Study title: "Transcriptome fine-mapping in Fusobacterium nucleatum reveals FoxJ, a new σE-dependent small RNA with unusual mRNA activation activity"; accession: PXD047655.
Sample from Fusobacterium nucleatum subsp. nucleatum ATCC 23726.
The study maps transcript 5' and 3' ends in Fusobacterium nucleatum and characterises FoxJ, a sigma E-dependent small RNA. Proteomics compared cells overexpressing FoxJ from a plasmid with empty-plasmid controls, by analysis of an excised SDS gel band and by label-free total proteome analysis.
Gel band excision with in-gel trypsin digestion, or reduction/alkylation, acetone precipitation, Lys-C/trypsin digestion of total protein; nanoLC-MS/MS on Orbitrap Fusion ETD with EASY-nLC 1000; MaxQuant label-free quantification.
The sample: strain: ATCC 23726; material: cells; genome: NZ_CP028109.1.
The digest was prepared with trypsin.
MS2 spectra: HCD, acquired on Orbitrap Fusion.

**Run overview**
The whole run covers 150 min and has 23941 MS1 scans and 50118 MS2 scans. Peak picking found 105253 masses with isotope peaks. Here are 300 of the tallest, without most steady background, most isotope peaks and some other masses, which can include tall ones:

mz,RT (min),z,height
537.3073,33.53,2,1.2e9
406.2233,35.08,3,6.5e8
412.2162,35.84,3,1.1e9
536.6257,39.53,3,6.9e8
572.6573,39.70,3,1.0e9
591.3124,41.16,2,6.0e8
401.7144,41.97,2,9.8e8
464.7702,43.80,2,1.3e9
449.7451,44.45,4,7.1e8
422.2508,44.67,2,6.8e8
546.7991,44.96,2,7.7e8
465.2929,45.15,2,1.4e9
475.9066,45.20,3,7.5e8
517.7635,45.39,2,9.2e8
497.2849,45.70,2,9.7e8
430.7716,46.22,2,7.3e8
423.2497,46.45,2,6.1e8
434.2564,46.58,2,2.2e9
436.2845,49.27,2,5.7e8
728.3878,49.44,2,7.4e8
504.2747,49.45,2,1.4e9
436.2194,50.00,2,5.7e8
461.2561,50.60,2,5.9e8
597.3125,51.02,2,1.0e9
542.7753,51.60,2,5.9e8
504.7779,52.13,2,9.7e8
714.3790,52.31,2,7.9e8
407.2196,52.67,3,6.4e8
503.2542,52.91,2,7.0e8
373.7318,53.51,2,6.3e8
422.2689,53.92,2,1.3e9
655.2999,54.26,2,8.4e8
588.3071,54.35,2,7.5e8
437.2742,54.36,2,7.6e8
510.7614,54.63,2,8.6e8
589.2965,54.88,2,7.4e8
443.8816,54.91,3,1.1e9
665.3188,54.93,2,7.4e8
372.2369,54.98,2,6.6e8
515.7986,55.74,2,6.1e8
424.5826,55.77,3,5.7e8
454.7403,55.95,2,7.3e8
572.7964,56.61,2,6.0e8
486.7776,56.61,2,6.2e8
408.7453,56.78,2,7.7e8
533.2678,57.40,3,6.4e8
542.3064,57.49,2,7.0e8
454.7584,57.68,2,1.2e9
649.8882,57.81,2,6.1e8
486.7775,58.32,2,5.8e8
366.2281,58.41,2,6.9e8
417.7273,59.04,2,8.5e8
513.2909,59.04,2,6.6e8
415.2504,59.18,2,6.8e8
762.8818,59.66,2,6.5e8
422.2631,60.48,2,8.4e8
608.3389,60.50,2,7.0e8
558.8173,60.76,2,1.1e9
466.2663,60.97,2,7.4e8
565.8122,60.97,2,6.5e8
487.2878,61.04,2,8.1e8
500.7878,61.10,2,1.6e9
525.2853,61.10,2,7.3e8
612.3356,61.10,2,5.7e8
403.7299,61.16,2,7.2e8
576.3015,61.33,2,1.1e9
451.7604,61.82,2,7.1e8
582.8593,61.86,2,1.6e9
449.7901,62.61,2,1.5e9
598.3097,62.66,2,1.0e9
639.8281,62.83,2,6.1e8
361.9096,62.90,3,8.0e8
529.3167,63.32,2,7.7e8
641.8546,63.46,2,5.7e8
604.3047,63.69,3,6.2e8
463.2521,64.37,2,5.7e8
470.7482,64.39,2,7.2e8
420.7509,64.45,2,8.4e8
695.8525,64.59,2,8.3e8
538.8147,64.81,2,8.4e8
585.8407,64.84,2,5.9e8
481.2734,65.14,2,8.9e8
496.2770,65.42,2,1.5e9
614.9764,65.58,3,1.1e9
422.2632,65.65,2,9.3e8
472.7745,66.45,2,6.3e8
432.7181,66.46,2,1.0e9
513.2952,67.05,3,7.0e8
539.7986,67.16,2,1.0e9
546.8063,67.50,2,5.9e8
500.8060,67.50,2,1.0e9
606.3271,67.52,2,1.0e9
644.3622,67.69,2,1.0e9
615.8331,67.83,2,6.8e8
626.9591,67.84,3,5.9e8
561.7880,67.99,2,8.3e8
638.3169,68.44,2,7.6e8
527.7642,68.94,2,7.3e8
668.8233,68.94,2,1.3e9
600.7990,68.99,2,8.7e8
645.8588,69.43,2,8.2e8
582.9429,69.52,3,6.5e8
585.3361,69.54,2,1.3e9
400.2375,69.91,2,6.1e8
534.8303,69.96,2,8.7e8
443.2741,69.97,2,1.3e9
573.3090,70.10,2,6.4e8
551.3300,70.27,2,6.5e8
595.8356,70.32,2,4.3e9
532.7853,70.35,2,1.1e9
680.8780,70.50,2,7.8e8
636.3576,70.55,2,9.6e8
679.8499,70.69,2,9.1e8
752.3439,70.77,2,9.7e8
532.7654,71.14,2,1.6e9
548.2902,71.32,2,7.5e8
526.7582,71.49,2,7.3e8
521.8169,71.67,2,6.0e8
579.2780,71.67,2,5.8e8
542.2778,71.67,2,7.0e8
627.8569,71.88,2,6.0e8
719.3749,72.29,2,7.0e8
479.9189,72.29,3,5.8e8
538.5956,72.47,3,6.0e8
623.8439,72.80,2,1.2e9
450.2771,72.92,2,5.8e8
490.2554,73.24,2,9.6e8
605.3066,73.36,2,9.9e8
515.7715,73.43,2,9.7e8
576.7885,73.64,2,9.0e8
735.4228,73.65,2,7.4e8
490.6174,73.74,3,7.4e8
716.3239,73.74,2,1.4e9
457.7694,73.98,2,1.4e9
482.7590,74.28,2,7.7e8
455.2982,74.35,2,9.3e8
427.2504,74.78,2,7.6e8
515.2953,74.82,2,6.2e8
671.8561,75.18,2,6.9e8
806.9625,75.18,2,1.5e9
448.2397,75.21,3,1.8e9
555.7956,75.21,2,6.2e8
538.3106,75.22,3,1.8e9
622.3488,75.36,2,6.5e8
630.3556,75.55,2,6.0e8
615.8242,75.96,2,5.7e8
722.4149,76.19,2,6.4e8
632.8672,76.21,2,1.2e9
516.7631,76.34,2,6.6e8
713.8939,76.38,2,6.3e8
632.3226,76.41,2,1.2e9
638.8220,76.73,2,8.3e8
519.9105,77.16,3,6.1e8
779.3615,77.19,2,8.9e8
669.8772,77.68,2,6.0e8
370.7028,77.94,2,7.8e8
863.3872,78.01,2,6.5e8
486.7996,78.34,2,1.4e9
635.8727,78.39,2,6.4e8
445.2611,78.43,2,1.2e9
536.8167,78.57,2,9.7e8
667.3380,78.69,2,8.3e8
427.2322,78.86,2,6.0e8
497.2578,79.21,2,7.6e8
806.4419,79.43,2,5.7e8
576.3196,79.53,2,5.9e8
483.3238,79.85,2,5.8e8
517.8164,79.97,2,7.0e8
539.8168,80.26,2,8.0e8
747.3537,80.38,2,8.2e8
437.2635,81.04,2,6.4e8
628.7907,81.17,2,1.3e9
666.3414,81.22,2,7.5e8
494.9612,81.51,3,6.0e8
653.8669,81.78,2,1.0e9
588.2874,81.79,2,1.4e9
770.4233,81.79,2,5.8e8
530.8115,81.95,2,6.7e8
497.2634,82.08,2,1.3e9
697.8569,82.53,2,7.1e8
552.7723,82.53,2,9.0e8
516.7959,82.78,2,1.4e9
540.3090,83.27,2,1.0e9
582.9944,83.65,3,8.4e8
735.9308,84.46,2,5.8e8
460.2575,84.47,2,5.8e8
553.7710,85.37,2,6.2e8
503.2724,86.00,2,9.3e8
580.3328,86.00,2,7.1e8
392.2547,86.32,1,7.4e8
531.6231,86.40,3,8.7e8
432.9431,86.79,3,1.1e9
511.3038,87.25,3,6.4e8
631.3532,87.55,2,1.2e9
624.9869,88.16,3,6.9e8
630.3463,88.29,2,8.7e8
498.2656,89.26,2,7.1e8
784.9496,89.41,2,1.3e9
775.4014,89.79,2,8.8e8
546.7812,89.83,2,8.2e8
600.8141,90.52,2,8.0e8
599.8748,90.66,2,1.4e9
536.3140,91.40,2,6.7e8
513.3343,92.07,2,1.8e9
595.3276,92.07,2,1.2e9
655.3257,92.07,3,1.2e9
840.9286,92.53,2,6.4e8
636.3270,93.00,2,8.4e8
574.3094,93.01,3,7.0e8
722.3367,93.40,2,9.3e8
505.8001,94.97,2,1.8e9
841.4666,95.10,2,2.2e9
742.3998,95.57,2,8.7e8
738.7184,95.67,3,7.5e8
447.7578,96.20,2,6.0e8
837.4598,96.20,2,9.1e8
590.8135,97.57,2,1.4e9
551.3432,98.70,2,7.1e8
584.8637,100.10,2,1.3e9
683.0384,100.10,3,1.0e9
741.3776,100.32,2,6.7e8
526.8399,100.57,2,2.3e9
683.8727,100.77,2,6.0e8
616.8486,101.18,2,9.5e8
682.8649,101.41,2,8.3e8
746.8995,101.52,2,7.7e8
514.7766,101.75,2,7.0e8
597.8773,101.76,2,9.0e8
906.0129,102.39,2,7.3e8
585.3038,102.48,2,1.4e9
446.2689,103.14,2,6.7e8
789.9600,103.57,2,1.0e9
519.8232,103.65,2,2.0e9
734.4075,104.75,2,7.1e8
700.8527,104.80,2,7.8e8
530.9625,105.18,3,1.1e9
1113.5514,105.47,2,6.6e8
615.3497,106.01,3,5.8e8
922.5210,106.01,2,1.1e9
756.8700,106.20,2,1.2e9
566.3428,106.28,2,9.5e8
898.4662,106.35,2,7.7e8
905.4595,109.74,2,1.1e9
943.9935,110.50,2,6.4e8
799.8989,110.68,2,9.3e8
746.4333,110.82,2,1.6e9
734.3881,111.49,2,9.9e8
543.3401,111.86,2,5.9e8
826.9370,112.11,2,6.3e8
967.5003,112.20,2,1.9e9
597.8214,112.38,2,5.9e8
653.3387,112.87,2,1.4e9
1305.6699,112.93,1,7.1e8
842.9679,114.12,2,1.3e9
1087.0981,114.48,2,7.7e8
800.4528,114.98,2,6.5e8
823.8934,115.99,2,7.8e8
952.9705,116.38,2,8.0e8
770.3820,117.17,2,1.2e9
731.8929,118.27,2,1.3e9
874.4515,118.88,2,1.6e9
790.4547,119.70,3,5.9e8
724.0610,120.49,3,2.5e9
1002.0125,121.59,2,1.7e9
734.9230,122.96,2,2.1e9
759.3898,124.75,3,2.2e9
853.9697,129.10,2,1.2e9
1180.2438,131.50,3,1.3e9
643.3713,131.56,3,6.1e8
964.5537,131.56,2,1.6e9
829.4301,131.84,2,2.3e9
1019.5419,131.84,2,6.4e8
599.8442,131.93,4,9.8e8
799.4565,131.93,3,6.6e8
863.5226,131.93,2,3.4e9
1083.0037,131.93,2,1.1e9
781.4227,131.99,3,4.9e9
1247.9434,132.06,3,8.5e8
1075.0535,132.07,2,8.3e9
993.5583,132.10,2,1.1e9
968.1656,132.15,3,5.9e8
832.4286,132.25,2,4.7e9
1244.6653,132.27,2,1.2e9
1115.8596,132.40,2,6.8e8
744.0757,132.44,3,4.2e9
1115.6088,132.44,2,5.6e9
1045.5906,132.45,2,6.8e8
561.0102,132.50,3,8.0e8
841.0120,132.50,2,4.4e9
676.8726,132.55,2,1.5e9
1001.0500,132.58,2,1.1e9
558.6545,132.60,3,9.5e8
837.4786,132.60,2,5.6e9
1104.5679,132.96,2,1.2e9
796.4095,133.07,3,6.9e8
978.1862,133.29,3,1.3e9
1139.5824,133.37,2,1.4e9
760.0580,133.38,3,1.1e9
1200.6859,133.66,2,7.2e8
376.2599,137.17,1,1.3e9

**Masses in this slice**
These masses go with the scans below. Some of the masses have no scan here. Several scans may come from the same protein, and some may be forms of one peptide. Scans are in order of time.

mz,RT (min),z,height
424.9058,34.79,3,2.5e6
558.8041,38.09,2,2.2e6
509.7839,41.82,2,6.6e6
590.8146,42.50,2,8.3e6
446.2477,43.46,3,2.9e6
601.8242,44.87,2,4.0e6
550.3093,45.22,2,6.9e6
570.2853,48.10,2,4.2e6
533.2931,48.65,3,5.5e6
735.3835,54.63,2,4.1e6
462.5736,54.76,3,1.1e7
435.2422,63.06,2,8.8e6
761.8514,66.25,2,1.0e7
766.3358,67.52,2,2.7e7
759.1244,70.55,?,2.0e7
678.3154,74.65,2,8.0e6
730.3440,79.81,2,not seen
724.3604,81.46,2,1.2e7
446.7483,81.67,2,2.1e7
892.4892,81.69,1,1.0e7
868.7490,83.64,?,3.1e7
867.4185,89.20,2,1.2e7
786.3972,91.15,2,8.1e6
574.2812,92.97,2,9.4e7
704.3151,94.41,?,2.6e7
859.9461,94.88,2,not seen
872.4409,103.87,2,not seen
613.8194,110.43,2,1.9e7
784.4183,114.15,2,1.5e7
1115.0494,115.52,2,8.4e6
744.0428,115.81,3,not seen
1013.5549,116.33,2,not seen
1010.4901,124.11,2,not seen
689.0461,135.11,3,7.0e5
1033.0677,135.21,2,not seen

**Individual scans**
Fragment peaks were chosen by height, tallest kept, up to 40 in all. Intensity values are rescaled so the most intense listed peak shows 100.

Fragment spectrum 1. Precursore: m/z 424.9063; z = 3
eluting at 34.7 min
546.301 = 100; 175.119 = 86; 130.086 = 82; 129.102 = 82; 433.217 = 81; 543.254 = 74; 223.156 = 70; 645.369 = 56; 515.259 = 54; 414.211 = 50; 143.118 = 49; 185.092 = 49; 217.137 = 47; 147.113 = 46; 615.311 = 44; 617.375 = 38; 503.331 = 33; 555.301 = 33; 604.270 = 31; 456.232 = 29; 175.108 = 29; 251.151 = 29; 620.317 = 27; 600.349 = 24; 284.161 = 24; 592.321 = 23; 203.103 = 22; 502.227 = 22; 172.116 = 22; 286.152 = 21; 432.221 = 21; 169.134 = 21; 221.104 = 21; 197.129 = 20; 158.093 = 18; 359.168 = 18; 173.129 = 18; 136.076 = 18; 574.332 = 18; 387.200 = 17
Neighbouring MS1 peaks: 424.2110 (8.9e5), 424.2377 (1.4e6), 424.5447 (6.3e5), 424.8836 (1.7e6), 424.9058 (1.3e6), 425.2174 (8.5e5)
Peak annotations: {"y1 +R": 175.119, "y4 +SLK": 503.331, "y5 +N": 617.375, "b2 +RE": 286.152, "b3 +Q": 414.211, "b4 +E": 543.254, "y1-17": 158.093, "y5-17": 600.349, "a4": 515.259}
Sequences that fit:
1) REQELNSLKR - 0.99

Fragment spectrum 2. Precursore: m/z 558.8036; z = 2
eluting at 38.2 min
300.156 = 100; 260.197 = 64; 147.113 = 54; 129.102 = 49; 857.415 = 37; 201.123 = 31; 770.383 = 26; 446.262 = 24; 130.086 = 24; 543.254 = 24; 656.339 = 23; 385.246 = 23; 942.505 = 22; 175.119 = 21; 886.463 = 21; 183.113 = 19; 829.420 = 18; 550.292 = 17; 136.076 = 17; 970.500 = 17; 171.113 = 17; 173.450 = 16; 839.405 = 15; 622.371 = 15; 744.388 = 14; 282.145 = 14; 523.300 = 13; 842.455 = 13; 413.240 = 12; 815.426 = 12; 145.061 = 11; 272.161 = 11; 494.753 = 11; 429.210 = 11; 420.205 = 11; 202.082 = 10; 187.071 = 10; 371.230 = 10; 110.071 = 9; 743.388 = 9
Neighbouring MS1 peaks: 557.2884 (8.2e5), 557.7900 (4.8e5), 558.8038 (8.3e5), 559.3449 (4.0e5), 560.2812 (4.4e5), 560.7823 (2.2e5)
Peak annotations: {"y1 +K": 147.113, "y2 +L": 260.197, "b4": 543.254, "b5 +L": 656.339, "b6 +N": 770.383, "b7 +S": 857.415, "b7^2": 429.210, "b8 +L": 970.500, "y1-18": 129.102, "y1-17": 130.086, "b7-18": 839.405, "b7-18^2": 420.205, "a7": 829.420, "a8": 942.505, "prec-17^2": 550.292}
Sequences that fit:
1) REQELNSLK - 0.99

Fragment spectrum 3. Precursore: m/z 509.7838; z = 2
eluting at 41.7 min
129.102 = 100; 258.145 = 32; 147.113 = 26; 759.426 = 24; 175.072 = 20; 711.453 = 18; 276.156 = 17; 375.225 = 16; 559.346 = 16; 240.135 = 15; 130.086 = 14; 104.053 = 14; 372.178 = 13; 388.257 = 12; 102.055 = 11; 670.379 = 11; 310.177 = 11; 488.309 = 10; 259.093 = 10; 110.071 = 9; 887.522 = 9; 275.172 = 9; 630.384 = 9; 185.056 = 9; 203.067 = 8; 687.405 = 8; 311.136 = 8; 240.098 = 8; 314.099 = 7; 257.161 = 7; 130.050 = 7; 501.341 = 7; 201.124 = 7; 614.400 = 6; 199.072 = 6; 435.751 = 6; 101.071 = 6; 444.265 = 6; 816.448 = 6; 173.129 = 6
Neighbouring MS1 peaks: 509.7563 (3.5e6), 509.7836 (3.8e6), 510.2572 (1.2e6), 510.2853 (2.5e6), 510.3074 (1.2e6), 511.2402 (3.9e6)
Peak annotations: {"y1 +K": 147.113, "y2 +Q": 275.172, "y3 +L": 388.257, "y4 +I": 501.341, "y5 +E": 630.384, "y6 +E": 759.426, "y7 +K": 887.522, "y7^2": 444.265, "y1-18": 129.102, "y1-17": 130.086, "y2-18": 257.161, "y2-17": 258.145, "y7-17^2": 435.751, "int(EEI)": 372.178, "imm. Q": 101.071, "imm. E": 102.055, "imm. M": 104.053}
Sequences that fit:
1) MKEEILQK - 0.99
Likely interfering peptide: DSEQALVEK, 2+, precursor 509.76. Ions: b2 203.067, y2 276.156, y3 375.225, y4 488.309, y5 559.346, y6 687.405, y7 816.448

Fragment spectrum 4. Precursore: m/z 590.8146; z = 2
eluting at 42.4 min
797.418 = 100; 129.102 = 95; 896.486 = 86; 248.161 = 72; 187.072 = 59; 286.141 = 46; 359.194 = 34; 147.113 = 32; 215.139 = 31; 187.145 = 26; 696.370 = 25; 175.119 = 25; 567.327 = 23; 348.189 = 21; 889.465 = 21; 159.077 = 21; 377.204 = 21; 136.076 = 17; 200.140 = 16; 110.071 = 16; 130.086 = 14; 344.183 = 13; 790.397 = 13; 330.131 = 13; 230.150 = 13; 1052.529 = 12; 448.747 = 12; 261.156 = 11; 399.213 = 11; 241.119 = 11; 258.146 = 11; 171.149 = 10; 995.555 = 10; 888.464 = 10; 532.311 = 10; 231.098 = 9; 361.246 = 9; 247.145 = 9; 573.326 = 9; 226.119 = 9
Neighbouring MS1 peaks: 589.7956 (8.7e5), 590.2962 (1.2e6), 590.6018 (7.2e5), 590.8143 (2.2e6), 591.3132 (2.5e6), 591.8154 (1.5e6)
Peak annotations: {"y1 +K": 147.113, "y2 +N": 261.156, "y3 +S": 348.189, "y5 +AL": 532.311, "y7 +EE": 790.397, "y8 +V": 889.465, "y9 +Y": 1052.529, "y1-18": 129.102, "y1-17": 130.086, "y5-17^2": 258.146, "imm. Y": 136.076}
Sequences that fit:
1) KYVEEALSNK - 0.99
Likely interfering peptide: DAVVTETYKR, 2+, precursor 591.31. Ions: y1 175.119, b2 187.072, b3 286.141, y4 567.327, y5 696.370, y6 797.418, y7 896.486, y8 995.555

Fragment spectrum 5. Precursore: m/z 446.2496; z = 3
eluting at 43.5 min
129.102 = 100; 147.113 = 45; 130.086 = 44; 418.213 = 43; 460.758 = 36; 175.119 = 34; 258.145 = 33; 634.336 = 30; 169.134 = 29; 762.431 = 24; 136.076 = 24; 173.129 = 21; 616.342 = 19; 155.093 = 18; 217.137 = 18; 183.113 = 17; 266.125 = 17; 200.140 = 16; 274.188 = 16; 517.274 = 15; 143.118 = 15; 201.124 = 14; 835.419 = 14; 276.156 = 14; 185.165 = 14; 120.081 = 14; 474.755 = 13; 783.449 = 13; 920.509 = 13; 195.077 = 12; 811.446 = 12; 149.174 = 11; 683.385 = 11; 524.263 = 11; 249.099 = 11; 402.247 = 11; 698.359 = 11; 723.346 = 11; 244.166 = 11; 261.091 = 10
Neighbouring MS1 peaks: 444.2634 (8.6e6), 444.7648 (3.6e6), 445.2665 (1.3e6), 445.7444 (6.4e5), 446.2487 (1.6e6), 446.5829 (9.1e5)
Peak annotations: {"y1 +K": 147.113, "y2 +E": 276.156, "b2 +HQ": 266.125, "b7": 835.419, "b7^2": 418.213, "b8^2 +L": 474.755, "y1-18": 129.102, "y1-17": 130.086, "y2-18": 258.145, "b2-17": 249.099}
Sequences that fit:
1) HQAIRDNLIEK - 0.99

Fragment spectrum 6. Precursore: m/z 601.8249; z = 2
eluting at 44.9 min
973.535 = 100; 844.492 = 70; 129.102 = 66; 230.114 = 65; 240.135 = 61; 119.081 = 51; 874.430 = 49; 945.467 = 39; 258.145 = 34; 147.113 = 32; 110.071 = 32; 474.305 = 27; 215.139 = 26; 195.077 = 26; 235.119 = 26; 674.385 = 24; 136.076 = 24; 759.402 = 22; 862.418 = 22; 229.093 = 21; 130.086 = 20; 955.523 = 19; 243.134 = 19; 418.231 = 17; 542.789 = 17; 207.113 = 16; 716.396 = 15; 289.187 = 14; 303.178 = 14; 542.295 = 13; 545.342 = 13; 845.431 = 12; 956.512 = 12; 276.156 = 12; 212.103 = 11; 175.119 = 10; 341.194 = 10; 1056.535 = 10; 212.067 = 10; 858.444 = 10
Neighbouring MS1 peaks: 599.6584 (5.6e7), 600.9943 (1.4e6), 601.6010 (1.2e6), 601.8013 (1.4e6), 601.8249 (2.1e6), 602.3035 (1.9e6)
Peak annotations: {"y1 +K": 147.113, "y2 +E": 276.156, "y4 +RL": 545.342, "y5 +E": 674.385, "y7 +GI": 844.492, "y8 +E": 973.535, "b2 +TQ": 230.114, "b9": 1056.535, "y1-18": 129.102, "y1-17": 130.086, "y2-18": 258.145, "y8-18": 955.523, "y8-17": 956.512, "y9-18^2": 542.295, "y9-17^2": 542.789, "b2-18": 212.103, "int(IE-28)": 215.139, "int(IE)": 243.134}
Sequences that fit:
1) TQEGIERLEK - 0.99

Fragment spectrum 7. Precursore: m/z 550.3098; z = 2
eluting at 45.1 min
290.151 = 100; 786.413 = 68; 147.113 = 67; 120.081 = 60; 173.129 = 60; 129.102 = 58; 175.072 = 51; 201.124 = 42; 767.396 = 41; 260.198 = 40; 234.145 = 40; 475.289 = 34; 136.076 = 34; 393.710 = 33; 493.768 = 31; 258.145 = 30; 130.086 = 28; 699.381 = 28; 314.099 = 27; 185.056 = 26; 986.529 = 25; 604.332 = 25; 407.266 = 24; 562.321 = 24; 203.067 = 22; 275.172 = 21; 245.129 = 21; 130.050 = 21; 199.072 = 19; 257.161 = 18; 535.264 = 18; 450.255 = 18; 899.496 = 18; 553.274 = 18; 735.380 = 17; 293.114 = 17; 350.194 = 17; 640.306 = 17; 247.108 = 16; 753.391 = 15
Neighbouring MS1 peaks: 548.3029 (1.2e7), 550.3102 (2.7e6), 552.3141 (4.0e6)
Peak annotations: {"y1 +K": 147.113, "y2 +S": 234.145, "y5 +NTI": 562.321, "y6 +H": 699.381, "y6^2": 350.194, "y7 +S": 786.413, "y7^2": 393.710, "y8 +I": 899.496, "y8^2": 450.255, "y9 +S": 986.529, "y9^2": 493.768, "b2 +IS": 201.124, "b7": 753.391, "y1-18": 129.102, "y1-17": 130.086, "b7-18": 735.380, "a2": 173.129}
Sequences that fit:
1) ISISHNTISK - 0.99

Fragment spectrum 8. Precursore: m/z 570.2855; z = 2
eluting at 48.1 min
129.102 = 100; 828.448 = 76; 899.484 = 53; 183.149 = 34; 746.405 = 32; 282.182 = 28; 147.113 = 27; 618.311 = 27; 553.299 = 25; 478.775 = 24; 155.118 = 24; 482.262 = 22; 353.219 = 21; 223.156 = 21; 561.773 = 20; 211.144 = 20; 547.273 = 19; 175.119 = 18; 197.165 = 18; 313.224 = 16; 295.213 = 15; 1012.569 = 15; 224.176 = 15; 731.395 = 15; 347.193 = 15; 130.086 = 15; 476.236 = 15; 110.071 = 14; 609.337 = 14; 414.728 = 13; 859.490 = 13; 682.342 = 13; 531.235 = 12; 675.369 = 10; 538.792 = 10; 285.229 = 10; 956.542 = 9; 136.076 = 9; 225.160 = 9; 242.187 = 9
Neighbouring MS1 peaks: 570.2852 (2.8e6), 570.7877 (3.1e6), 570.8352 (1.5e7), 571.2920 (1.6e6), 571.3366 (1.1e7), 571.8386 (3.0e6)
Peak annotations: {"y1 +R": 175.119, "y5": 609.337, "b4": 531.235, "prec-17^2": 561.773, "imm. Y": 136.076}
Sequences that fit:
1) RMQDAYSLR - 0.90
Likely interfering peptide: LAPLAAEAEKK, 2+, precursor 570.84. Ions: y1 147.113, b3 282.182, y6 675.369, y7 746.405, y8 859.490, y9 956.542

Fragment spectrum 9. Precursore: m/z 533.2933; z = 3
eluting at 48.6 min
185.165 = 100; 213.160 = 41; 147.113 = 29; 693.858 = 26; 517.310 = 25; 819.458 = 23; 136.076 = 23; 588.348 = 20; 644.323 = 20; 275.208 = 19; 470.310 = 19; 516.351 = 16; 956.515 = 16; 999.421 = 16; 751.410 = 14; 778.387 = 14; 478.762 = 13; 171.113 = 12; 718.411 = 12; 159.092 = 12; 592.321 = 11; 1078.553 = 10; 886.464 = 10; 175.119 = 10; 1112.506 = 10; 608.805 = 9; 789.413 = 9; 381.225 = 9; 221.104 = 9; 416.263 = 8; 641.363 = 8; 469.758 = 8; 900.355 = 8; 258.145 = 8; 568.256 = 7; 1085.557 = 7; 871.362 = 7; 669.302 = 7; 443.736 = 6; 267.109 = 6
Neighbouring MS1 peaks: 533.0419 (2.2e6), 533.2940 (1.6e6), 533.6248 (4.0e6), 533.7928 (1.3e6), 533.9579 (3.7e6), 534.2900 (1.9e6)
Peak annotations: {"y1 +K": 147.113, "y7": 789.413, "y8 +P": 886.464, "y8^2": 443.736, "b6": 641.363, "y2-17": 258.145}
Sequences that fit:
1) KLGVENAPGQESLQK - 0.90

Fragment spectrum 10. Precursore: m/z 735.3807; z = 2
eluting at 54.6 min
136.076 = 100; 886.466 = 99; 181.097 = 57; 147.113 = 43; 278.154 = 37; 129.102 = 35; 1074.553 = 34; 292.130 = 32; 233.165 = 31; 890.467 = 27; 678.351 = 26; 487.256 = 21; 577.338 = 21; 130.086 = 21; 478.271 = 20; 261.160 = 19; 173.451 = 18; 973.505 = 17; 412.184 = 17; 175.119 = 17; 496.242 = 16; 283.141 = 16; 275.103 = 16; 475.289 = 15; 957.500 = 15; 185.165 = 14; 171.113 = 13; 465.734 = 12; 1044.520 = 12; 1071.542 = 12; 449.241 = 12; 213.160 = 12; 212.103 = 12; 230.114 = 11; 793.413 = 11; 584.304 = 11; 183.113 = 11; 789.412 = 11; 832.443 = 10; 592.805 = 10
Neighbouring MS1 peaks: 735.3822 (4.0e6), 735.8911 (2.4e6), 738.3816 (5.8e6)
Compared with scan 9, the neutral mass is about 128.11 Da lighter. The peaks in common include scan 9's y1, y7 and y8.
Peak annotations: {"y1 +K": 147.113, "y4 +SLQ": 475.289, "y7 +GQE": 789.412, "y8 +P": 886.466, "y9 +A": 957.500, "y10 +N": 1071.542, "b2 +LG": 171.113, "b6": 584.304, "y1-18": 129.102, "y1-17": 130.086, "b5-17": 496.242, "int(NAP)": 283.141, "int(ENAP)": 412.184}
Sequences that fit:
1) LGVENAPGQESLQK - 0.99

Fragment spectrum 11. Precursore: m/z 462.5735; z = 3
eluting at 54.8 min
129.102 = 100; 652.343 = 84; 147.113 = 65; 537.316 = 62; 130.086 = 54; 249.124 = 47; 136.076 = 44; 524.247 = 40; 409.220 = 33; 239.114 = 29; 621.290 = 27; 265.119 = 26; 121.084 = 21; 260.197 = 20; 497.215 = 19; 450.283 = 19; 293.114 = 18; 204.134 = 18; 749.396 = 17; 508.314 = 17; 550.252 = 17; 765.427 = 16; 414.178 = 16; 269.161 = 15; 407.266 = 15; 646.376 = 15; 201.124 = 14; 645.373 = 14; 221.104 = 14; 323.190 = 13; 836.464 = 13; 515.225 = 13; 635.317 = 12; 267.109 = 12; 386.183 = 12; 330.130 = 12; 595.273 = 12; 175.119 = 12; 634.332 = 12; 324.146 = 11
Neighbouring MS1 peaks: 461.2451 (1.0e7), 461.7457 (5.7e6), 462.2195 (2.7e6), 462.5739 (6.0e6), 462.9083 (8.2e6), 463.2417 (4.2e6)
Peak annotations: {"y1 +K": 147.113, "y3 +FR": 450.283, "y4 +S": 537.316, "y4^2": 269.161, "y5 +D": 652.343, "y6 +L": 765.427, "y7 +A": 836.464, "b4": 550.252, "b5 +A": 621.290, "y1-18": 129.102, "y1-17": 130.086, "y5-18": 634.332, "y5-17": 635.317, "int(YE-28)": 265.119, "int(YE)": 293.114, "int(EEA)": 330.130, "imm. Y": 136.076}
Sequences that fit:
1) KYEEALDSFRK - 0.99
Likely interfering peptide: FEHTFLK, 2+, precursor 461.25. Ions: y2 260.197, y3 407.266, b3 414.178, y4 508.314, b4 515.225, y5 645.373

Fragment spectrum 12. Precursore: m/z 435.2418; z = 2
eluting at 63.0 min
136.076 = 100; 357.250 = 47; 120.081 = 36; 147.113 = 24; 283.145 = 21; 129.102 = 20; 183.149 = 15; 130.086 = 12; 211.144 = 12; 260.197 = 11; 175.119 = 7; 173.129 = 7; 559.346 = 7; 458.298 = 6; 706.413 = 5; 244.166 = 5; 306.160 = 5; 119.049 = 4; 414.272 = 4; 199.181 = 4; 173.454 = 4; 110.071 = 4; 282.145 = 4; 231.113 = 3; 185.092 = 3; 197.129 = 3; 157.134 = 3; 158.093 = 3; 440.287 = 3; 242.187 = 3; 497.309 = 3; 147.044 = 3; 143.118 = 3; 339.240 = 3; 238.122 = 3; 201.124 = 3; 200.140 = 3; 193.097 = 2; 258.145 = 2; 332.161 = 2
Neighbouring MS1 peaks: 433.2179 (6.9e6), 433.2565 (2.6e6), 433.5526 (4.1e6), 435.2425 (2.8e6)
Peak annotations: {"y1 +K": 147.113, "y2 +L": 260.197, "y3 +P": 357.250, "y4 +T": 458.298, "y5 +T": 559.346, "y6 +F": 706.413, "y1-18": 129.102, "y1-17": 130.086, "y2-18": 242.187, "y3-18": 339.240, "y4-18": 440.287, "a2": 283.145, "int(PL-28)": 183.149, "int(PL)": 211.144, "imm. F": 120.081, "imm. Y": 136.076}
Sequences that fit:
1) YFTTPLK - 0.99

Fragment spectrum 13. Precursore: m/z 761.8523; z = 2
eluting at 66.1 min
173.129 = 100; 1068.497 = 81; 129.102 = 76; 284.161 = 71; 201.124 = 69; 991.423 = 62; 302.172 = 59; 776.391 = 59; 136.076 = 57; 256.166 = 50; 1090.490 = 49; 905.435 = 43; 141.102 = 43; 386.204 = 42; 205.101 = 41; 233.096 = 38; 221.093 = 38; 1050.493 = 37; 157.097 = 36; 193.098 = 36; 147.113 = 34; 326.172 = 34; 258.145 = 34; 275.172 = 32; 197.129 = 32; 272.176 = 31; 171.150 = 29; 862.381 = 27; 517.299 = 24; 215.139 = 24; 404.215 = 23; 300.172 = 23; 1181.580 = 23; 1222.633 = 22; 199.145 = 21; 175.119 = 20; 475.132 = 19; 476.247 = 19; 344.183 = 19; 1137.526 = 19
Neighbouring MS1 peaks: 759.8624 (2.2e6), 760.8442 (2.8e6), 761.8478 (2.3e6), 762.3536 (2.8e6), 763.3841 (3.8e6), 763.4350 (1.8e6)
Peak annotations: {"y1 +K": 147.113, "y2 +Q": 275.172, "y3 +E": 404.215, "y4 +I": 517.299, "y7 +DDD": 862.381, "y8 +E": 991.423, "y9 +V": 1090.490, "b2 +SL": 201.124, "b3 +T": 302.172, "y1-18": 129.102, "y2-17": 258.145, "y3-18": 386.204, "b3-18": 284.161, "a2": 173.129, "int(EDDD)": 475.132}
Sequences that fit:
1) SLTMVEDDDIEQK - 0.99

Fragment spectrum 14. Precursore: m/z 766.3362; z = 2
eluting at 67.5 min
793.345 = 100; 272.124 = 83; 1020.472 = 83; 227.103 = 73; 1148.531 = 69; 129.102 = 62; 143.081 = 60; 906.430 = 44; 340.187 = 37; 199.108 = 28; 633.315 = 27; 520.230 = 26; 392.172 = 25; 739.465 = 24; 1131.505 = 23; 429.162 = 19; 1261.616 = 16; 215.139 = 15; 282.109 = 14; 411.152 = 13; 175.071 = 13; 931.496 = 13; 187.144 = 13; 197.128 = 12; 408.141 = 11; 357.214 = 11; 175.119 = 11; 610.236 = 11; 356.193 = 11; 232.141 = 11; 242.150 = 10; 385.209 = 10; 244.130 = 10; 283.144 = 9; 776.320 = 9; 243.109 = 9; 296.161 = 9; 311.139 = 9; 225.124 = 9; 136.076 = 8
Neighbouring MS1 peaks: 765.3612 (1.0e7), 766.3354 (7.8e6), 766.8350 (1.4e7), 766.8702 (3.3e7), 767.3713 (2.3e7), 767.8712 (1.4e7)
Peak annotations: nothing assigned
Sequences that fit: no confident match
Some peaks fit a peptide that may have been co-isolated: AAEIQNIC(cam)LQC(cam)GR, 2+, precursor 766.87. Ions: b2 143.081, y1 175.119, y2 232.141, b3 272.124, b4 385.209, y3 392.172, y4 520.230, y5 633.315, y6 793.345, y7 906.430, y8 1020.472, y9 1148.531, y10 1261.616

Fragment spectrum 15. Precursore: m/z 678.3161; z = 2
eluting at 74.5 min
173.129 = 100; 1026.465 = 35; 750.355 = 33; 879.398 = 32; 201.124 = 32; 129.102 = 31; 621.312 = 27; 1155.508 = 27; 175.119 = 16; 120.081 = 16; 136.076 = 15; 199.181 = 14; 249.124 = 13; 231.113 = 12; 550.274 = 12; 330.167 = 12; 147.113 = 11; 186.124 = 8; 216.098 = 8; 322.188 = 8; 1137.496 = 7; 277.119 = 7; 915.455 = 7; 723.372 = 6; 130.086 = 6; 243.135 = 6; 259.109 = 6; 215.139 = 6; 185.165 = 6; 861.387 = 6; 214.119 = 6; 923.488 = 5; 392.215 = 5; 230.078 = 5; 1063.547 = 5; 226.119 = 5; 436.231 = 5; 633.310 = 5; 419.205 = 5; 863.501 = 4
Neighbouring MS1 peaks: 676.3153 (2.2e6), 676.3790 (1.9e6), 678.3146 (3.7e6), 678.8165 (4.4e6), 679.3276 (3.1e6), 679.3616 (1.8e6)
Peak annotations: {"y1 +R": 175.119, "y2 +F": 322.188, "y3 +N": 436.231, "y4 +N": 550.274, "y5 +A": 621.312, "y6 +E": 750.355, "y7 +E": 879.398, "y8 +F": 1026.465, "y9 +E": 1155.508, "b2 +SI": 201.124, "b3 +E": 330.167, "y3-17": 419.205, "y7-18": 861.387, "y9-18": 1137.496, "a2": 173.129, "int(IE-28)": 215.139, "int(IE)": 243.135, "int(EF-28)": 249.124, "int(EF-18)": 259.109, "int(EF)": 277.119, "imm. F": 120.081}
Sequences that fit:
1) SIEFEEANNFR - 0.99

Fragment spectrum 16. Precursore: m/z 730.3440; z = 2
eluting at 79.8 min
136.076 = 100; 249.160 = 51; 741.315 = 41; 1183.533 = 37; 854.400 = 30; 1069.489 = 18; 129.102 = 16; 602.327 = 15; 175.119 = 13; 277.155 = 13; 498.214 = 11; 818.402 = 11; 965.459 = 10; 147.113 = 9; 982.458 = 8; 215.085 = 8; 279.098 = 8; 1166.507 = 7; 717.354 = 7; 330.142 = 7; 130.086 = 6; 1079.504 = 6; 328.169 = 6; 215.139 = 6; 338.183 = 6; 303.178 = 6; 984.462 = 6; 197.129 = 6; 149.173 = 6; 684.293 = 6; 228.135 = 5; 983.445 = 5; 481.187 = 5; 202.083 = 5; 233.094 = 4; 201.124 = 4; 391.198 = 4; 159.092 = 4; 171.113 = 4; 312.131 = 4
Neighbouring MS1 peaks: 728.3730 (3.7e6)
Peak annotations: {"y1 +R": 175.119, "y2 +Y": 338.183, "y3 +C(cam)": 498.214, "y4 +W": 684.293, "y5 +G": 741.315, "y6 +L": 854.400, "y7 +Q": 982.458, "y8 +S": 1069.489, "y9 +N": 1183.533, "b2 +YI": 277.155, "b3 +N": 391.198, "y3-17": 481.187, "y9-17": 1166.507, "a2": 249.160, "int(LG)": 171.113, "int(NS)": 202.083, "int(IN)": 228.135, "int(NSQ-18)": 312.131, "int(NSQ)": 330.142, "imm. Y": 136.076, "imm. W": 159.092}
Sequences that fit:
1) YINSQLGWC(cam)YR - 0.95
2) YLNSQIGWC(cam)YR - 0.05

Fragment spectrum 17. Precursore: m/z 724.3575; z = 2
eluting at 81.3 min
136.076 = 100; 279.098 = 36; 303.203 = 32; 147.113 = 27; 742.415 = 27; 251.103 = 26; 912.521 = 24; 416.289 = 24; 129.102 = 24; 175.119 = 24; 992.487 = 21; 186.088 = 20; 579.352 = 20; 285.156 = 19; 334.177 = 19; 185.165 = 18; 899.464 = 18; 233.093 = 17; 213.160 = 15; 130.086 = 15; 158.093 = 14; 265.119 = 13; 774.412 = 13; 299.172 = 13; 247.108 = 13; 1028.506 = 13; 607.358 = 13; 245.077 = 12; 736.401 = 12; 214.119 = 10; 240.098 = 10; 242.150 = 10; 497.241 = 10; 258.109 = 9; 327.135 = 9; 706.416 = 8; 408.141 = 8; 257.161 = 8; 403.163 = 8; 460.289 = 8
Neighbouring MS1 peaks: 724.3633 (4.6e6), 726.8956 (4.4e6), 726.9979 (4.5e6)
Peak annotations: {"y1 +K": 147.113, "y3 +GV": 303.203, "y4 +I": 416.289, "y5 +Y": 579.352, "y6 +Y": 742.415, "y8 +GI": 912.521, "b2 +YD": 279.098, "b3 +E": 408.141, "y1-18": 129.102, "y1-17": 130.086, "a2": 251.103, "int(QG-28)": 158.093, "int(QG)": 186.088, "int(EQ-18)": 240.098, "int(DE)": 245.077, "int(EQ)": 258.109, "int(QGI)": 299.172, "int(YY)": 327.135, "int(GIY)": 334.177, "int(GIYY)": 497.241, "imm. Y": 136.076}
Sequences that fit:
1) YDEQGIYYIGVK - 0.99

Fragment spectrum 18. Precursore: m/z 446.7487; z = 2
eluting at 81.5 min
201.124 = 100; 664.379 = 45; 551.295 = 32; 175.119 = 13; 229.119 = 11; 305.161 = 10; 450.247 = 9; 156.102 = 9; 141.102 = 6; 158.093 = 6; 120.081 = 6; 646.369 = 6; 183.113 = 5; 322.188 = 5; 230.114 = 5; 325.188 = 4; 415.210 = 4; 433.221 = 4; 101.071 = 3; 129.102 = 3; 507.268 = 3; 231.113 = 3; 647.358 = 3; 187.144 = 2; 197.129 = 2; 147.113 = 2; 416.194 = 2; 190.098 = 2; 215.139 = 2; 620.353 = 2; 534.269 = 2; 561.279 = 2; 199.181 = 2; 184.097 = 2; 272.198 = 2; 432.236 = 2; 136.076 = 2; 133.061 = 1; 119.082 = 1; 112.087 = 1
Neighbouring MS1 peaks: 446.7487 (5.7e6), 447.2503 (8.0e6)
Peak annotations: {"y1 +R": 175.119, "y2 +F": 322.188, "y3 +Q": 450.247, "y4 +T": 551.295, "y5 +L": 664.379, "b2 +DI": 229.119, "y1-17": 158.093, "y2-17": 305.161, "y3-18": 432.236, "y3-17": 433.221, "y4-17": 534.269, "y5-18": 646.369, "y5-17": 647.358, "a2": 201.124, "int(LT-28)": 187.144, "int(LT-18)": 197.129, "int(LT)": 215.139, "int(TQ)": 230.114, "imm. Q": 101.071, "imm. R-17": 112.087, "imm. F": 120.081}
Sequences that fit:
1) DILTQFR - 0.90

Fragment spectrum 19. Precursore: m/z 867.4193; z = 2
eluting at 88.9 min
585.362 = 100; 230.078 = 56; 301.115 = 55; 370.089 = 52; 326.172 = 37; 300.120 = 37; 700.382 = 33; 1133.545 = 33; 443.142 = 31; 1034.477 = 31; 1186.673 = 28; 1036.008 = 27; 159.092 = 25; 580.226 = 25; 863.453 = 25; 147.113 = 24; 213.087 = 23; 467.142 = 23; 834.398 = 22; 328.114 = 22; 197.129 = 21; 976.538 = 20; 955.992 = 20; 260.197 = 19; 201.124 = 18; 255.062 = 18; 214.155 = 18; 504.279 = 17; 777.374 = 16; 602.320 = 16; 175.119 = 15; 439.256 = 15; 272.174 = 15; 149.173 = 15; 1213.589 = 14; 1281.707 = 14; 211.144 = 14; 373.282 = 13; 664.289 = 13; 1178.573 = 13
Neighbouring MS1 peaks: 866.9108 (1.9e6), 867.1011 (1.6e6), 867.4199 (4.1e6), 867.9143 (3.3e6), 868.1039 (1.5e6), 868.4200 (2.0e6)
Peak annotations: {"y1 +K": 147.113, "y5": 664.289, "y6 +L": 777.374, "y9 +NIE": 1133.545, "b2 +ND": 230.078, "b3 +A": 301.115, "imm. W": 159.092}
Sequences that fit:
1) NDAWINIELGHC(cam)YK picked at isotope +1 - 0.75

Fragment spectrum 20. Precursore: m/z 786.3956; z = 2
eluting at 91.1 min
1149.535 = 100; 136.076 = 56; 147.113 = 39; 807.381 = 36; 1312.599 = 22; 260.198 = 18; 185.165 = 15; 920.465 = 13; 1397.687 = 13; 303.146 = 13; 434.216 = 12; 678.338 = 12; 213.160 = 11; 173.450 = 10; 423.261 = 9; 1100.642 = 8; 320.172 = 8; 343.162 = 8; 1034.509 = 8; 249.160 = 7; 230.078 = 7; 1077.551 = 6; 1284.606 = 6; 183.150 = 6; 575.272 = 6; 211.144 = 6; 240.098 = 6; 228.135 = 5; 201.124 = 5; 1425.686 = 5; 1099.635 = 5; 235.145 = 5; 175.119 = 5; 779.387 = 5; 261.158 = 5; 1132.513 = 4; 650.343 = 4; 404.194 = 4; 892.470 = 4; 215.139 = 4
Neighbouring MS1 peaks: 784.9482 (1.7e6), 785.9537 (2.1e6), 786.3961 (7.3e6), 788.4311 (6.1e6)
Peak annotations: {"y1 +K": 147.113, "y2 +I": 260.198, "y3 +Y": 423.261, "b2 +YR": 320.172, "b3 +N": 434.216, "b5 +PF": 678.338, "b6 +E": 807.381, "b6^2": 404.194, "b7 +L": 920.465, "b8 +N": 1034.509, "b9 +D": 1149.535, "b9^2": 575.272, "b10 +Y": 1312.599, "b11 +I": 1425.686, "b2-17": 303.146, "b9-17": 1132.513, "a5": 650.343, "a6": 779.387, "a7": 892.470, "a10": 1284.606, "a11": 1397.687, "int(LN)": 228.135, "int(ND)": 230.078, "int(LND)": 343.162, "imm. Y": 136.076}
Sequences that fit:
1) YRNPFELNDYIK - 0.99

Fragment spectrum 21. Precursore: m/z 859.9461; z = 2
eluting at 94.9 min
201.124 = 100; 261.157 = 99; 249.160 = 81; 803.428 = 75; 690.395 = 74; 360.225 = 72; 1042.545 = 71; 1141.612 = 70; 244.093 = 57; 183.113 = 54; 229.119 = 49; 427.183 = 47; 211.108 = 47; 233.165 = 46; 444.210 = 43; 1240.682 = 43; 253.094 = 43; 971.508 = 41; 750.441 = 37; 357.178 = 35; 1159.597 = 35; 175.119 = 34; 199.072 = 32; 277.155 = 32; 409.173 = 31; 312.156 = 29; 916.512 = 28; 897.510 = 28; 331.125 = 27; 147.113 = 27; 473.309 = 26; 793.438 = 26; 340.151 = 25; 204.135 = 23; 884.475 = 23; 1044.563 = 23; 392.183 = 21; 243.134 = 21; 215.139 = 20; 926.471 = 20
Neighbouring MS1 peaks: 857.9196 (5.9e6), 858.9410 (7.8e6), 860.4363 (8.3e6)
Peak annotations: {"y1 +R": 175.119, "y6": 793.438, "b8": 926.471}
Sequences that fit:
1) AIELNRNDAWIFTR - 0.60
Likely interfering peptide: EVESLDQISNEIVGGK, 2+, precursor 858.94. Ions: y1 147.113, y2 204.135, b2 229.119, y3 261.157, y4 360.225, y5 473.309, y8 803.428, y9 916.512, y10 1044.563, y11 1159.597

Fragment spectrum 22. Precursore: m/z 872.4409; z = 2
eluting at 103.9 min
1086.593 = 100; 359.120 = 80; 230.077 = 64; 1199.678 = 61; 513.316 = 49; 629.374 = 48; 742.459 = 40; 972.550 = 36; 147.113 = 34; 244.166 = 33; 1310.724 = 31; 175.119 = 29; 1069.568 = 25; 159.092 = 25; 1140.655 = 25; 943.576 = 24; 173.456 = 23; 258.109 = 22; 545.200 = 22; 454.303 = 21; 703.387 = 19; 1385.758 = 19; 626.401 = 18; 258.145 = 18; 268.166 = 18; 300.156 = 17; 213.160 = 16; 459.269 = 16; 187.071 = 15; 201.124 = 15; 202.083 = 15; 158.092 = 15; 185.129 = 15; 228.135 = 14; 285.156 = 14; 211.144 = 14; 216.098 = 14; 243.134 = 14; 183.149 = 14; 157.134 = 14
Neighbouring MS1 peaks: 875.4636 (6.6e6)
Peak annotations: {"y1 +R": 175.119, "y4 +NLG": 459.269, "y6 +GL": 629.374, "y7 +I": 742.459, "y9 +TE": 972.550, "y10 +N": 1086.593, "y11 +I": 1199.678, "y12 +W": 1385.758, "b2 +ND": 230.077, "b3 +E": 359.120, "b4 +W": 545.200, "y1-17": 158.092, "y10-17": 1069.568, "a2": 202.083, "int(NT)": 216.098, "int(IN)": 228.135, "int(EI)": 243.134, "int(GLN)": 285.156, "int(EIG)": 300.156, "imm. W": 159.092}
Sequences that fit:
1) NDEWINTEIGLNLGR - 0.99

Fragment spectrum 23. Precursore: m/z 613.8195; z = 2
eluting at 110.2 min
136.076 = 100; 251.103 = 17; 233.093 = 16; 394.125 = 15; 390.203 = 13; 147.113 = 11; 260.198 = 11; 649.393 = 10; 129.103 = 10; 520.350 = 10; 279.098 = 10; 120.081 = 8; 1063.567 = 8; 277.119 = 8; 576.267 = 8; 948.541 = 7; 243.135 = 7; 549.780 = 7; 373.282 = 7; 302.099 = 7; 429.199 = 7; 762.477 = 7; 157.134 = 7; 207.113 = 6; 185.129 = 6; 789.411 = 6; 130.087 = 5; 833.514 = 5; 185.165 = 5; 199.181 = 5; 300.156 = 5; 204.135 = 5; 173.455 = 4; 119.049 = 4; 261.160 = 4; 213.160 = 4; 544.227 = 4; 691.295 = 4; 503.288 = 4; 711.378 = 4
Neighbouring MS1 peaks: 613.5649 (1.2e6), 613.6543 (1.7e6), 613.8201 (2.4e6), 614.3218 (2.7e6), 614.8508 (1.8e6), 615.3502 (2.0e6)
Peak annotations: {"y1 +K": 147.113, "y2 +L": 260.198, "y3 +L": 373.282, "y4 +F": 520.350, "y5 +E": 649.393, "y6 +I": 762.477, "y7 +A": 833.514, "y8 +D": 948.541, "y9 +D": 1063.567, "b2 +YD": 279.098, "b3 +D": 394.125, "y1-18": 129.103, "y1-17": 130.087, "a2": 251.103, "int(AI-28)": 157.134, "int(AI)": 185.129, "int(IE)": 243.135, "int(FL)": 261.160, "int(EF)": 277.119, "int(DAI)": 300.156, "int(DDA)": 302.099, "int(IEF)": 390.203, "int(DAIE)": 429.199, "int(IEFL)": 503.288, "imm. F": 120.081, "imm. Y": 136.076}
Sequences that fit:
1) YDDAIEFLLK - 0.99

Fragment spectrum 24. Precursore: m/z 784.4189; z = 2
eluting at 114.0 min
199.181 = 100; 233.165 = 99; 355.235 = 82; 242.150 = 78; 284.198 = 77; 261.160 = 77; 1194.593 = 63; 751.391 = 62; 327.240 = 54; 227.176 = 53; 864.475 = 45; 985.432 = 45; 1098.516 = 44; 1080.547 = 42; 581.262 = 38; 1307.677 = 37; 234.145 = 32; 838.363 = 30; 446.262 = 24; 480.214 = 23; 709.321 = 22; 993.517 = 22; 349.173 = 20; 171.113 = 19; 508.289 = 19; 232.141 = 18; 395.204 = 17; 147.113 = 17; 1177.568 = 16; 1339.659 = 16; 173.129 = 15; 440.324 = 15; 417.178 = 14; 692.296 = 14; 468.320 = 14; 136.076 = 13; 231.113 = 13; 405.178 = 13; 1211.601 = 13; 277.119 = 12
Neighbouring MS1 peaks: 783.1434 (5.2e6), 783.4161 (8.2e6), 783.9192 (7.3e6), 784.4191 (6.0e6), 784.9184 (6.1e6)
Peak annotations: {"y2 +GR": 232.141, "y3 +Y": 395.204, "y4 +L": 508.289, "y6 +GW": 751.391, "y7 +I": 864.475, "y8 +E": 993.517, "y9 +S": 1080.547, "y10 +N": 1194.593, "y11 +I": 1307.677, "b2 +IF": 261.160, "y10-17": 1177.568, "a2": 233.165, "imm. Y": 136.076}
Sequences that fit:
1) IFINSEIGWLYGR - 0.99
Likely interfering peptide: ILGAILFEQTMDSK, 2+, precursor 783.41. Ions: y1 147.113, b2 227.176, y2 234.145, b3 284.198, y3 349.173, b4 355.235, b5 468.320, y4 480.214, y5 581.262, y6 709.321, y7 838.363, y8 985.432, y9 1098.516, y10 1211.601, y12 1339.659

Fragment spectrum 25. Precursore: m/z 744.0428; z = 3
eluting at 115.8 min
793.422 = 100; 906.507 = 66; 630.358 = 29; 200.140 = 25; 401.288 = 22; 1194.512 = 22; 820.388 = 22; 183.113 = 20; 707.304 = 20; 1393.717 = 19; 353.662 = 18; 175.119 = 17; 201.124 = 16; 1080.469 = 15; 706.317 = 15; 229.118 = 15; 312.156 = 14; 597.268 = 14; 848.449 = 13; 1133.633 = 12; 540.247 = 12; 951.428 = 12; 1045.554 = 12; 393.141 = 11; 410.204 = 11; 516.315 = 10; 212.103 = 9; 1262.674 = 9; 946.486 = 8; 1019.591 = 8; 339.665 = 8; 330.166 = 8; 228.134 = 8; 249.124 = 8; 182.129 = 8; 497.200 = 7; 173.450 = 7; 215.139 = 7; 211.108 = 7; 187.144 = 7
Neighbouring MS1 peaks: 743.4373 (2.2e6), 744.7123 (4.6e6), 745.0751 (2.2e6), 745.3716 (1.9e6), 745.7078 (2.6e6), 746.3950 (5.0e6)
Peak annotations: {"y1 +R": 175.119, "y3 +LI": 401.288, "y4 +D": 516.315, "y5 +N": 630.358, "y6 +Y": 793.422, "y7 +I": 906.507, "y8 +I": 1019.591, "y9 +N": 1133.633, "y10 +E": 1262.674, "y11 +M": 1393.717, "b2 +QV": 228.134, "b2-17": 211.108, "b6-18": 706.317, "b6-17": 707.304, "b6-18^2": 353.662, "b7-17": 820.388, "b7-18^2": 410.204, "b8-17": 951.428, "b9-17": 1080.469, "b9-18^2": 540.247, "b10-17": 1194.512, "b10-18^2": 597.268, "a2": 200.140, "int(VE-28)": 201.124, "int(VE)": 229.118, "int(YND)": 393.141, "int(EETH)": 497.200}
Sequences that fit:
1) QVEETHIMENIIYNDLIR - 0.99

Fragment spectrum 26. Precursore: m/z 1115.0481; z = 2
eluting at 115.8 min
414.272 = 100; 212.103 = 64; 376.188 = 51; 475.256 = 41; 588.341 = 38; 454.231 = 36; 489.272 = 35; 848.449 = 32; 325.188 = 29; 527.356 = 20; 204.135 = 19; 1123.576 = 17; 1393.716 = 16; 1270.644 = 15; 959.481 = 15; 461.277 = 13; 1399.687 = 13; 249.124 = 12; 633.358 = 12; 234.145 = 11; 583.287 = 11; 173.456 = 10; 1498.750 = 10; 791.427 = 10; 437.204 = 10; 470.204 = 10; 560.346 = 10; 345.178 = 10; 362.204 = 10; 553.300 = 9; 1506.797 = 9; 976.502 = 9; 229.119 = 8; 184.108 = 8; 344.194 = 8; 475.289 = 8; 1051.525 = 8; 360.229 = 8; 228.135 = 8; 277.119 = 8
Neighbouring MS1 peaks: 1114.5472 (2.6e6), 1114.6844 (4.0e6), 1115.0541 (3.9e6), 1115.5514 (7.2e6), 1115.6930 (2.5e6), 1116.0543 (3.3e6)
Peak annotations: {"y2 +SK": 234.145, "y3 +Q": 362.204, "y4 +L": 475.289, "y6 +GT": 633.358, "y8 +GT": 791.427, "y9 +G": 848.449, "y10 +Q": 976.502, "y11 +F": 1123.576, "y12 +F": 1270.644, "y13 +E": 1399.687, "y14 +V": 1498.750, "b2 +EF": 277.119, "y3-18": 344.194, "y3-17": 345.178, "y10-17": 959.481, "b4-18": 470.204, "b5-18": 583.287, "a2": 249.124, "int(PNL)": 325.188, "int(VEF)": 376.188, "int(PNLE)": 454.231, "int(PNLEV)": 553.300}
Sequences that fit:
1) EFPNLEVEFFQGGTGTLQSK picked at isotope +1 - 0.90

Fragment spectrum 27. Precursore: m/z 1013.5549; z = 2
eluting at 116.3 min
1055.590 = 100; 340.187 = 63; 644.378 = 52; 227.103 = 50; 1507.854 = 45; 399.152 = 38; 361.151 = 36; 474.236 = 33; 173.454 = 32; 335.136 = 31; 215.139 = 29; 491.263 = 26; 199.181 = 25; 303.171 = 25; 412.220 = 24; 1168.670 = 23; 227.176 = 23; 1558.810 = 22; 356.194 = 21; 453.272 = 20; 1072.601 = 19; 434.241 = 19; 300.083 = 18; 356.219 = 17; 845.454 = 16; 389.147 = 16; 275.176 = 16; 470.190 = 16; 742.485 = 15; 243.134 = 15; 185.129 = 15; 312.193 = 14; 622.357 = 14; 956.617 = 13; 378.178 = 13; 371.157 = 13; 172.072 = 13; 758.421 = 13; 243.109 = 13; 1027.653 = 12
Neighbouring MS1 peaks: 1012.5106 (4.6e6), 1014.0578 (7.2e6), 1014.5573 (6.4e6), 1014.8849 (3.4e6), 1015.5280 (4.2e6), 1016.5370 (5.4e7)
Peak annotations: {"y3 +TWK": 434.241, "y5 +PI": 644.378, "y6 +N": 758.421, "y7 +S": 845.454, "y9 +PL": 1055.590, "y10 +I": 1168.670, "y13 +PEI": 1507.854, "b2 +LA": 185.129, "b4 +NG": 356.194, "int(ANG)": 243.109, "int(PIT)": 312.193, "int(NGY)": 335.136, "int(PEI)": 340.187, "int(EII)": 356.219, "int(PLSN)": 412.220, "int(PEII)": 453.272, "int(PLSNPI)": 622.357}
Sequences that fit:
1) LANGYPEIIPLSNPITWK - 0.90

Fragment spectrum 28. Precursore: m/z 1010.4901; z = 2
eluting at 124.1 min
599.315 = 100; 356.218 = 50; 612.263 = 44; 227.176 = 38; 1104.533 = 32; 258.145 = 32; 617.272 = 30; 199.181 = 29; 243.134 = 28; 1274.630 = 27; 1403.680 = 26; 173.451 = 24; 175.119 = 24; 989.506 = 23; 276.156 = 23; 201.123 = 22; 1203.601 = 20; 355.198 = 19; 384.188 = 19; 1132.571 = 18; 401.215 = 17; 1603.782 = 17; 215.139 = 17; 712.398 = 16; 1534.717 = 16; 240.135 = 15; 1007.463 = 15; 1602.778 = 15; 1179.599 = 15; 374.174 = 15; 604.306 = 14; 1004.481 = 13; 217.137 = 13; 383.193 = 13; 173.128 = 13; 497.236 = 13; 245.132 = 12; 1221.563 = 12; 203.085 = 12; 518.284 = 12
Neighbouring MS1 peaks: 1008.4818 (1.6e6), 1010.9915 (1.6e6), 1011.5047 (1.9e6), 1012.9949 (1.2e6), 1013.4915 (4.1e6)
Peak annotations: {"y2 +EK": 276.156, "y4 +EI": 518.284, "y8": 1004.481, "y9 +K": 1132.571, "b4": 383.193, "b5 +N": 497.236, "b6 +D": 612.263, "y2-18": 258.145, "a4": 355.198}
Sequences that fit:
1) (pyro)-QGTLNDYIKEEIDEIEK - 0.90

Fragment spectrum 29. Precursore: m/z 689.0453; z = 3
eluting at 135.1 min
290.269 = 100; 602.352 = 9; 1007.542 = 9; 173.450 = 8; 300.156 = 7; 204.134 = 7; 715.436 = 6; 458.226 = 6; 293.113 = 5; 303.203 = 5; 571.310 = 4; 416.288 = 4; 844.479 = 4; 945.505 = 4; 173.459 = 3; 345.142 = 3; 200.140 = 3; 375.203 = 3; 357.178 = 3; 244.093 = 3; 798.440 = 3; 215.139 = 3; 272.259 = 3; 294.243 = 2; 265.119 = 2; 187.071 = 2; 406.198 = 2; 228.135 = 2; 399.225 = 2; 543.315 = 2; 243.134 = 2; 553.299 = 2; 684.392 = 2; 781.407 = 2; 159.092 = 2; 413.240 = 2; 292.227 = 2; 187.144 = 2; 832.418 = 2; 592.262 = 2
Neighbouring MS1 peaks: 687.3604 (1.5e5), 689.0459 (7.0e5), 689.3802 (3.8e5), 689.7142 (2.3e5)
Peak annotations: {"y2 +GK": 204.134, "y3 +V": 303.203, "y4 +L": 416.288, "y6 +GE": 602.352, "y7 +I": 715.436, "y8 +E": 844.479, "y9 +Y": 1007.542, "b2 +IT": 215.139, "b4 +NE": 458.226, "b5 +I": 571.310, "b6 +L": 684.392, "b7 +N": 798.440, "b8 +F": 945.505, "b5-18": 553.299, "b7-17": 781.407, "a2": 187.144, "a5": 543.315, "int(EIG)": 300.156, "int(TNE)": 345.142, "int(NEI)": 357.178, "int(LNF)": 375.203, "int(GELV)": 399.225, "int(IYE)": 406.198, "int(IGEL)": 413.240}
Sequences that fit:
1) ITNEILNFIYEIGELVGK - 0.99

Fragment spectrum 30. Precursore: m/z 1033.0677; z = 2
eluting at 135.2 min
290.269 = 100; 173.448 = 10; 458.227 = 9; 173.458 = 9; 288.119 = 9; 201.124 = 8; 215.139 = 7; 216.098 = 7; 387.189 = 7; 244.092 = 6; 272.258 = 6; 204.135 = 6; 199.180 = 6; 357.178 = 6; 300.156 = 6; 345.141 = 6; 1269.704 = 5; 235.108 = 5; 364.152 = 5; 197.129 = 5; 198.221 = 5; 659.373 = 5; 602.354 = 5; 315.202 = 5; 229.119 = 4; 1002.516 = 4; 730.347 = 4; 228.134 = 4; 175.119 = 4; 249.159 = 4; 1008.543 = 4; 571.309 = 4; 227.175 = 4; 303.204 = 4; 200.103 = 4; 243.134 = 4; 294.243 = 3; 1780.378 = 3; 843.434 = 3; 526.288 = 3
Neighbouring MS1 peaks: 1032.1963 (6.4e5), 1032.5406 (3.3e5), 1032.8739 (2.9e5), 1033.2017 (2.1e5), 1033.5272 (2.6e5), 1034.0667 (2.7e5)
The same neutral mass as scan 29, at another charge and at about the same time. Recurring here: that scan's b2, b4, b5, y2, y3 and y6.
Peak annotations: {"y2 +GK": 204.135, "y3 +V": 303.204, "y6 +GEL": 602.354, "b2 +IT": 215.139, "b4 +NE": 458.227, "b5 +I": 571.309, "b2-18": 197.129}
Sequences that fit:
1) ITNEILNFIYEIGELVGK - 0.90

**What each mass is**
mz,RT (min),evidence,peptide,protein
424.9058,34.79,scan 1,REQELNSLKR,ATPase (D5RFK9)
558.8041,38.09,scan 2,REQELNSLK,ATPase (D5RFK9)
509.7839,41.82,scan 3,MKEEILQK,Tetratricopeptide repeat protein (D5RA71)
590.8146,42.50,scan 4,KYVEEALSNK,hutH2
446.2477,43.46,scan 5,HQAIRDNLIEK,"Aminotransferase, class I/II (D5RAL3)"
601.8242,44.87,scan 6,TQEGIERLEK,Tetratricopeptide repeat protein (D5RA71)
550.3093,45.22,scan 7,ISISHNTISK,ATPase (D5RFK9)
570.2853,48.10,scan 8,RMQDAYSLR,hutH2
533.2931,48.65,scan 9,KLGVENAPGQESLQK,"Aminotransferase, class I/II (D5RAL3)"
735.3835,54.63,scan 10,LGVENAPGQESLQK,"Aminotransferase, class I/II (D5RAL3)"
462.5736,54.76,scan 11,KYEEALDSFRK,Tetratricopeptide repeat protein (D5RA71)
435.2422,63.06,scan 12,YFTTPLK,ATPase (D5RFK9)
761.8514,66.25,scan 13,SLTMVEDDDIEQK,Tetratricopeptide repeat protein (D5RA71)
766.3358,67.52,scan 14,unknown,-
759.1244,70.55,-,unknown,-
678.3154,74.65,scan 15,SIEFEEANNFR,Tetratricopeptide repeat protein (D5RA71)
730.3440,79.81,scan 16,YINSQLGWC(cam)YR,Tetratricopeptide repeat protein (D5RA71)
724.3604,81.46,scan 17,YDEQGIYYIGVK,ATPase (D5RFK9)
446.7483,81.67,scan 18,DILTQFR,ATPase (D5RFK9)
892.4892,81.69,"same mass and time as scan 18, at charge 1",DILTQFR,ATPase (D5RFK9)
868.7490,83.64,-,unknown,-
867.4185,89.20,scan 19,NDAWINIELGHC(cam)YK picked at isotope +1 (uncertain),"Tetratricopeptide repeat protein (D5RA71), if the peptide is right"
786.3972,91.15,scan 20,YRNPFELNDYIK,ATPase (D5RFK9)
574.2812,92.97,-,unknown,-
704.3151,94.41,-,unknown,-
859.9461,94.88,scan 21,AIELNRNDAWIFTR (uncertain),"Tetratricopeptide repeat protein (D5RA71), if the peptide is right"
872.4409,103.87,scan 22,NDEWINTEIGLNLGR,Tetratricopeptide repeat protein (D5RA71)
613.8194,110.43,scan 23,YDDAIEFLLK,Tetratricopeptide repeat protein (D5RA71)
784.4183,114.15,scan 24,IFINSEIGWLYGR,Tetratricopeptide repeat protein (D5RA71)
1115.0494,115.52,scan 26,EFPNLEVEFFQGGTGTLQSK picked at isotope +1,"ABC transporter, solute-binding protein (D5RA86)"
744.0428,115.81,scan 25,QVEETHIMENIIYNDLIR,ATPase (D5RFK9)
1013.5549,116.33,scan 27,LANGYPEIIPLSNPITWK,DUF4198 domain-containing protein (D5REI8)
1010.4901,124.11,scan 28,(pyro)-QGTLNDYIKEEIDEIEK,Tetratricopeptide repeat protein (D5RA71)
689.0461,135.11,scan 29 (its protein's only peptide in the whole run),ITNEILNFIYEIGELVGK,Fic family protein (D5RA13) (rests on one peptide)
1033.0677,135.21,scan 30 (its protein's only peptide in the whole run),ITNEILNFIYEIGELVGK,Fic family protein (D5RA13) (rests on one peptide)

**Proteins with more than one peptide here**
- Scans 1, 2, 7, 12, 17, 18, 20 and 25: 8 peptides of ATPase (HMPREF0397_1994, D5RFK9). These scans cover residues 88-99, 163-169, 276-285, 309-315, 332-349, 401-410 and 429-440 of its 451 residues.
- Scans 3, 6, 11, 13, 15, 16, 22, 23, 24 and 28: 10 peptides of Tetratricopeptide repeat protein (HMPREF0397_0106, D5RA71). These scans cover residues 1-8, 60-70, 460-470, 543-552, 559-573, 577-612, 686-696 and 775-791 of its 800 residues. Scans 19 and 21 may belong here too.
- Scans 4 and 8: 2 peptides of Histidine ammonia-lyase 2 (hutH2, Q8RDU4). These scans cover residues 42-51 and 275-283 of its 511 residues.
- Scans 5, 9 and 10: 3 peptides of Aminotransferase, class I/II (HMPREF0397_0248, D5RAL3). These scans cover residues 10-24 and 308-318 of its 403 residues.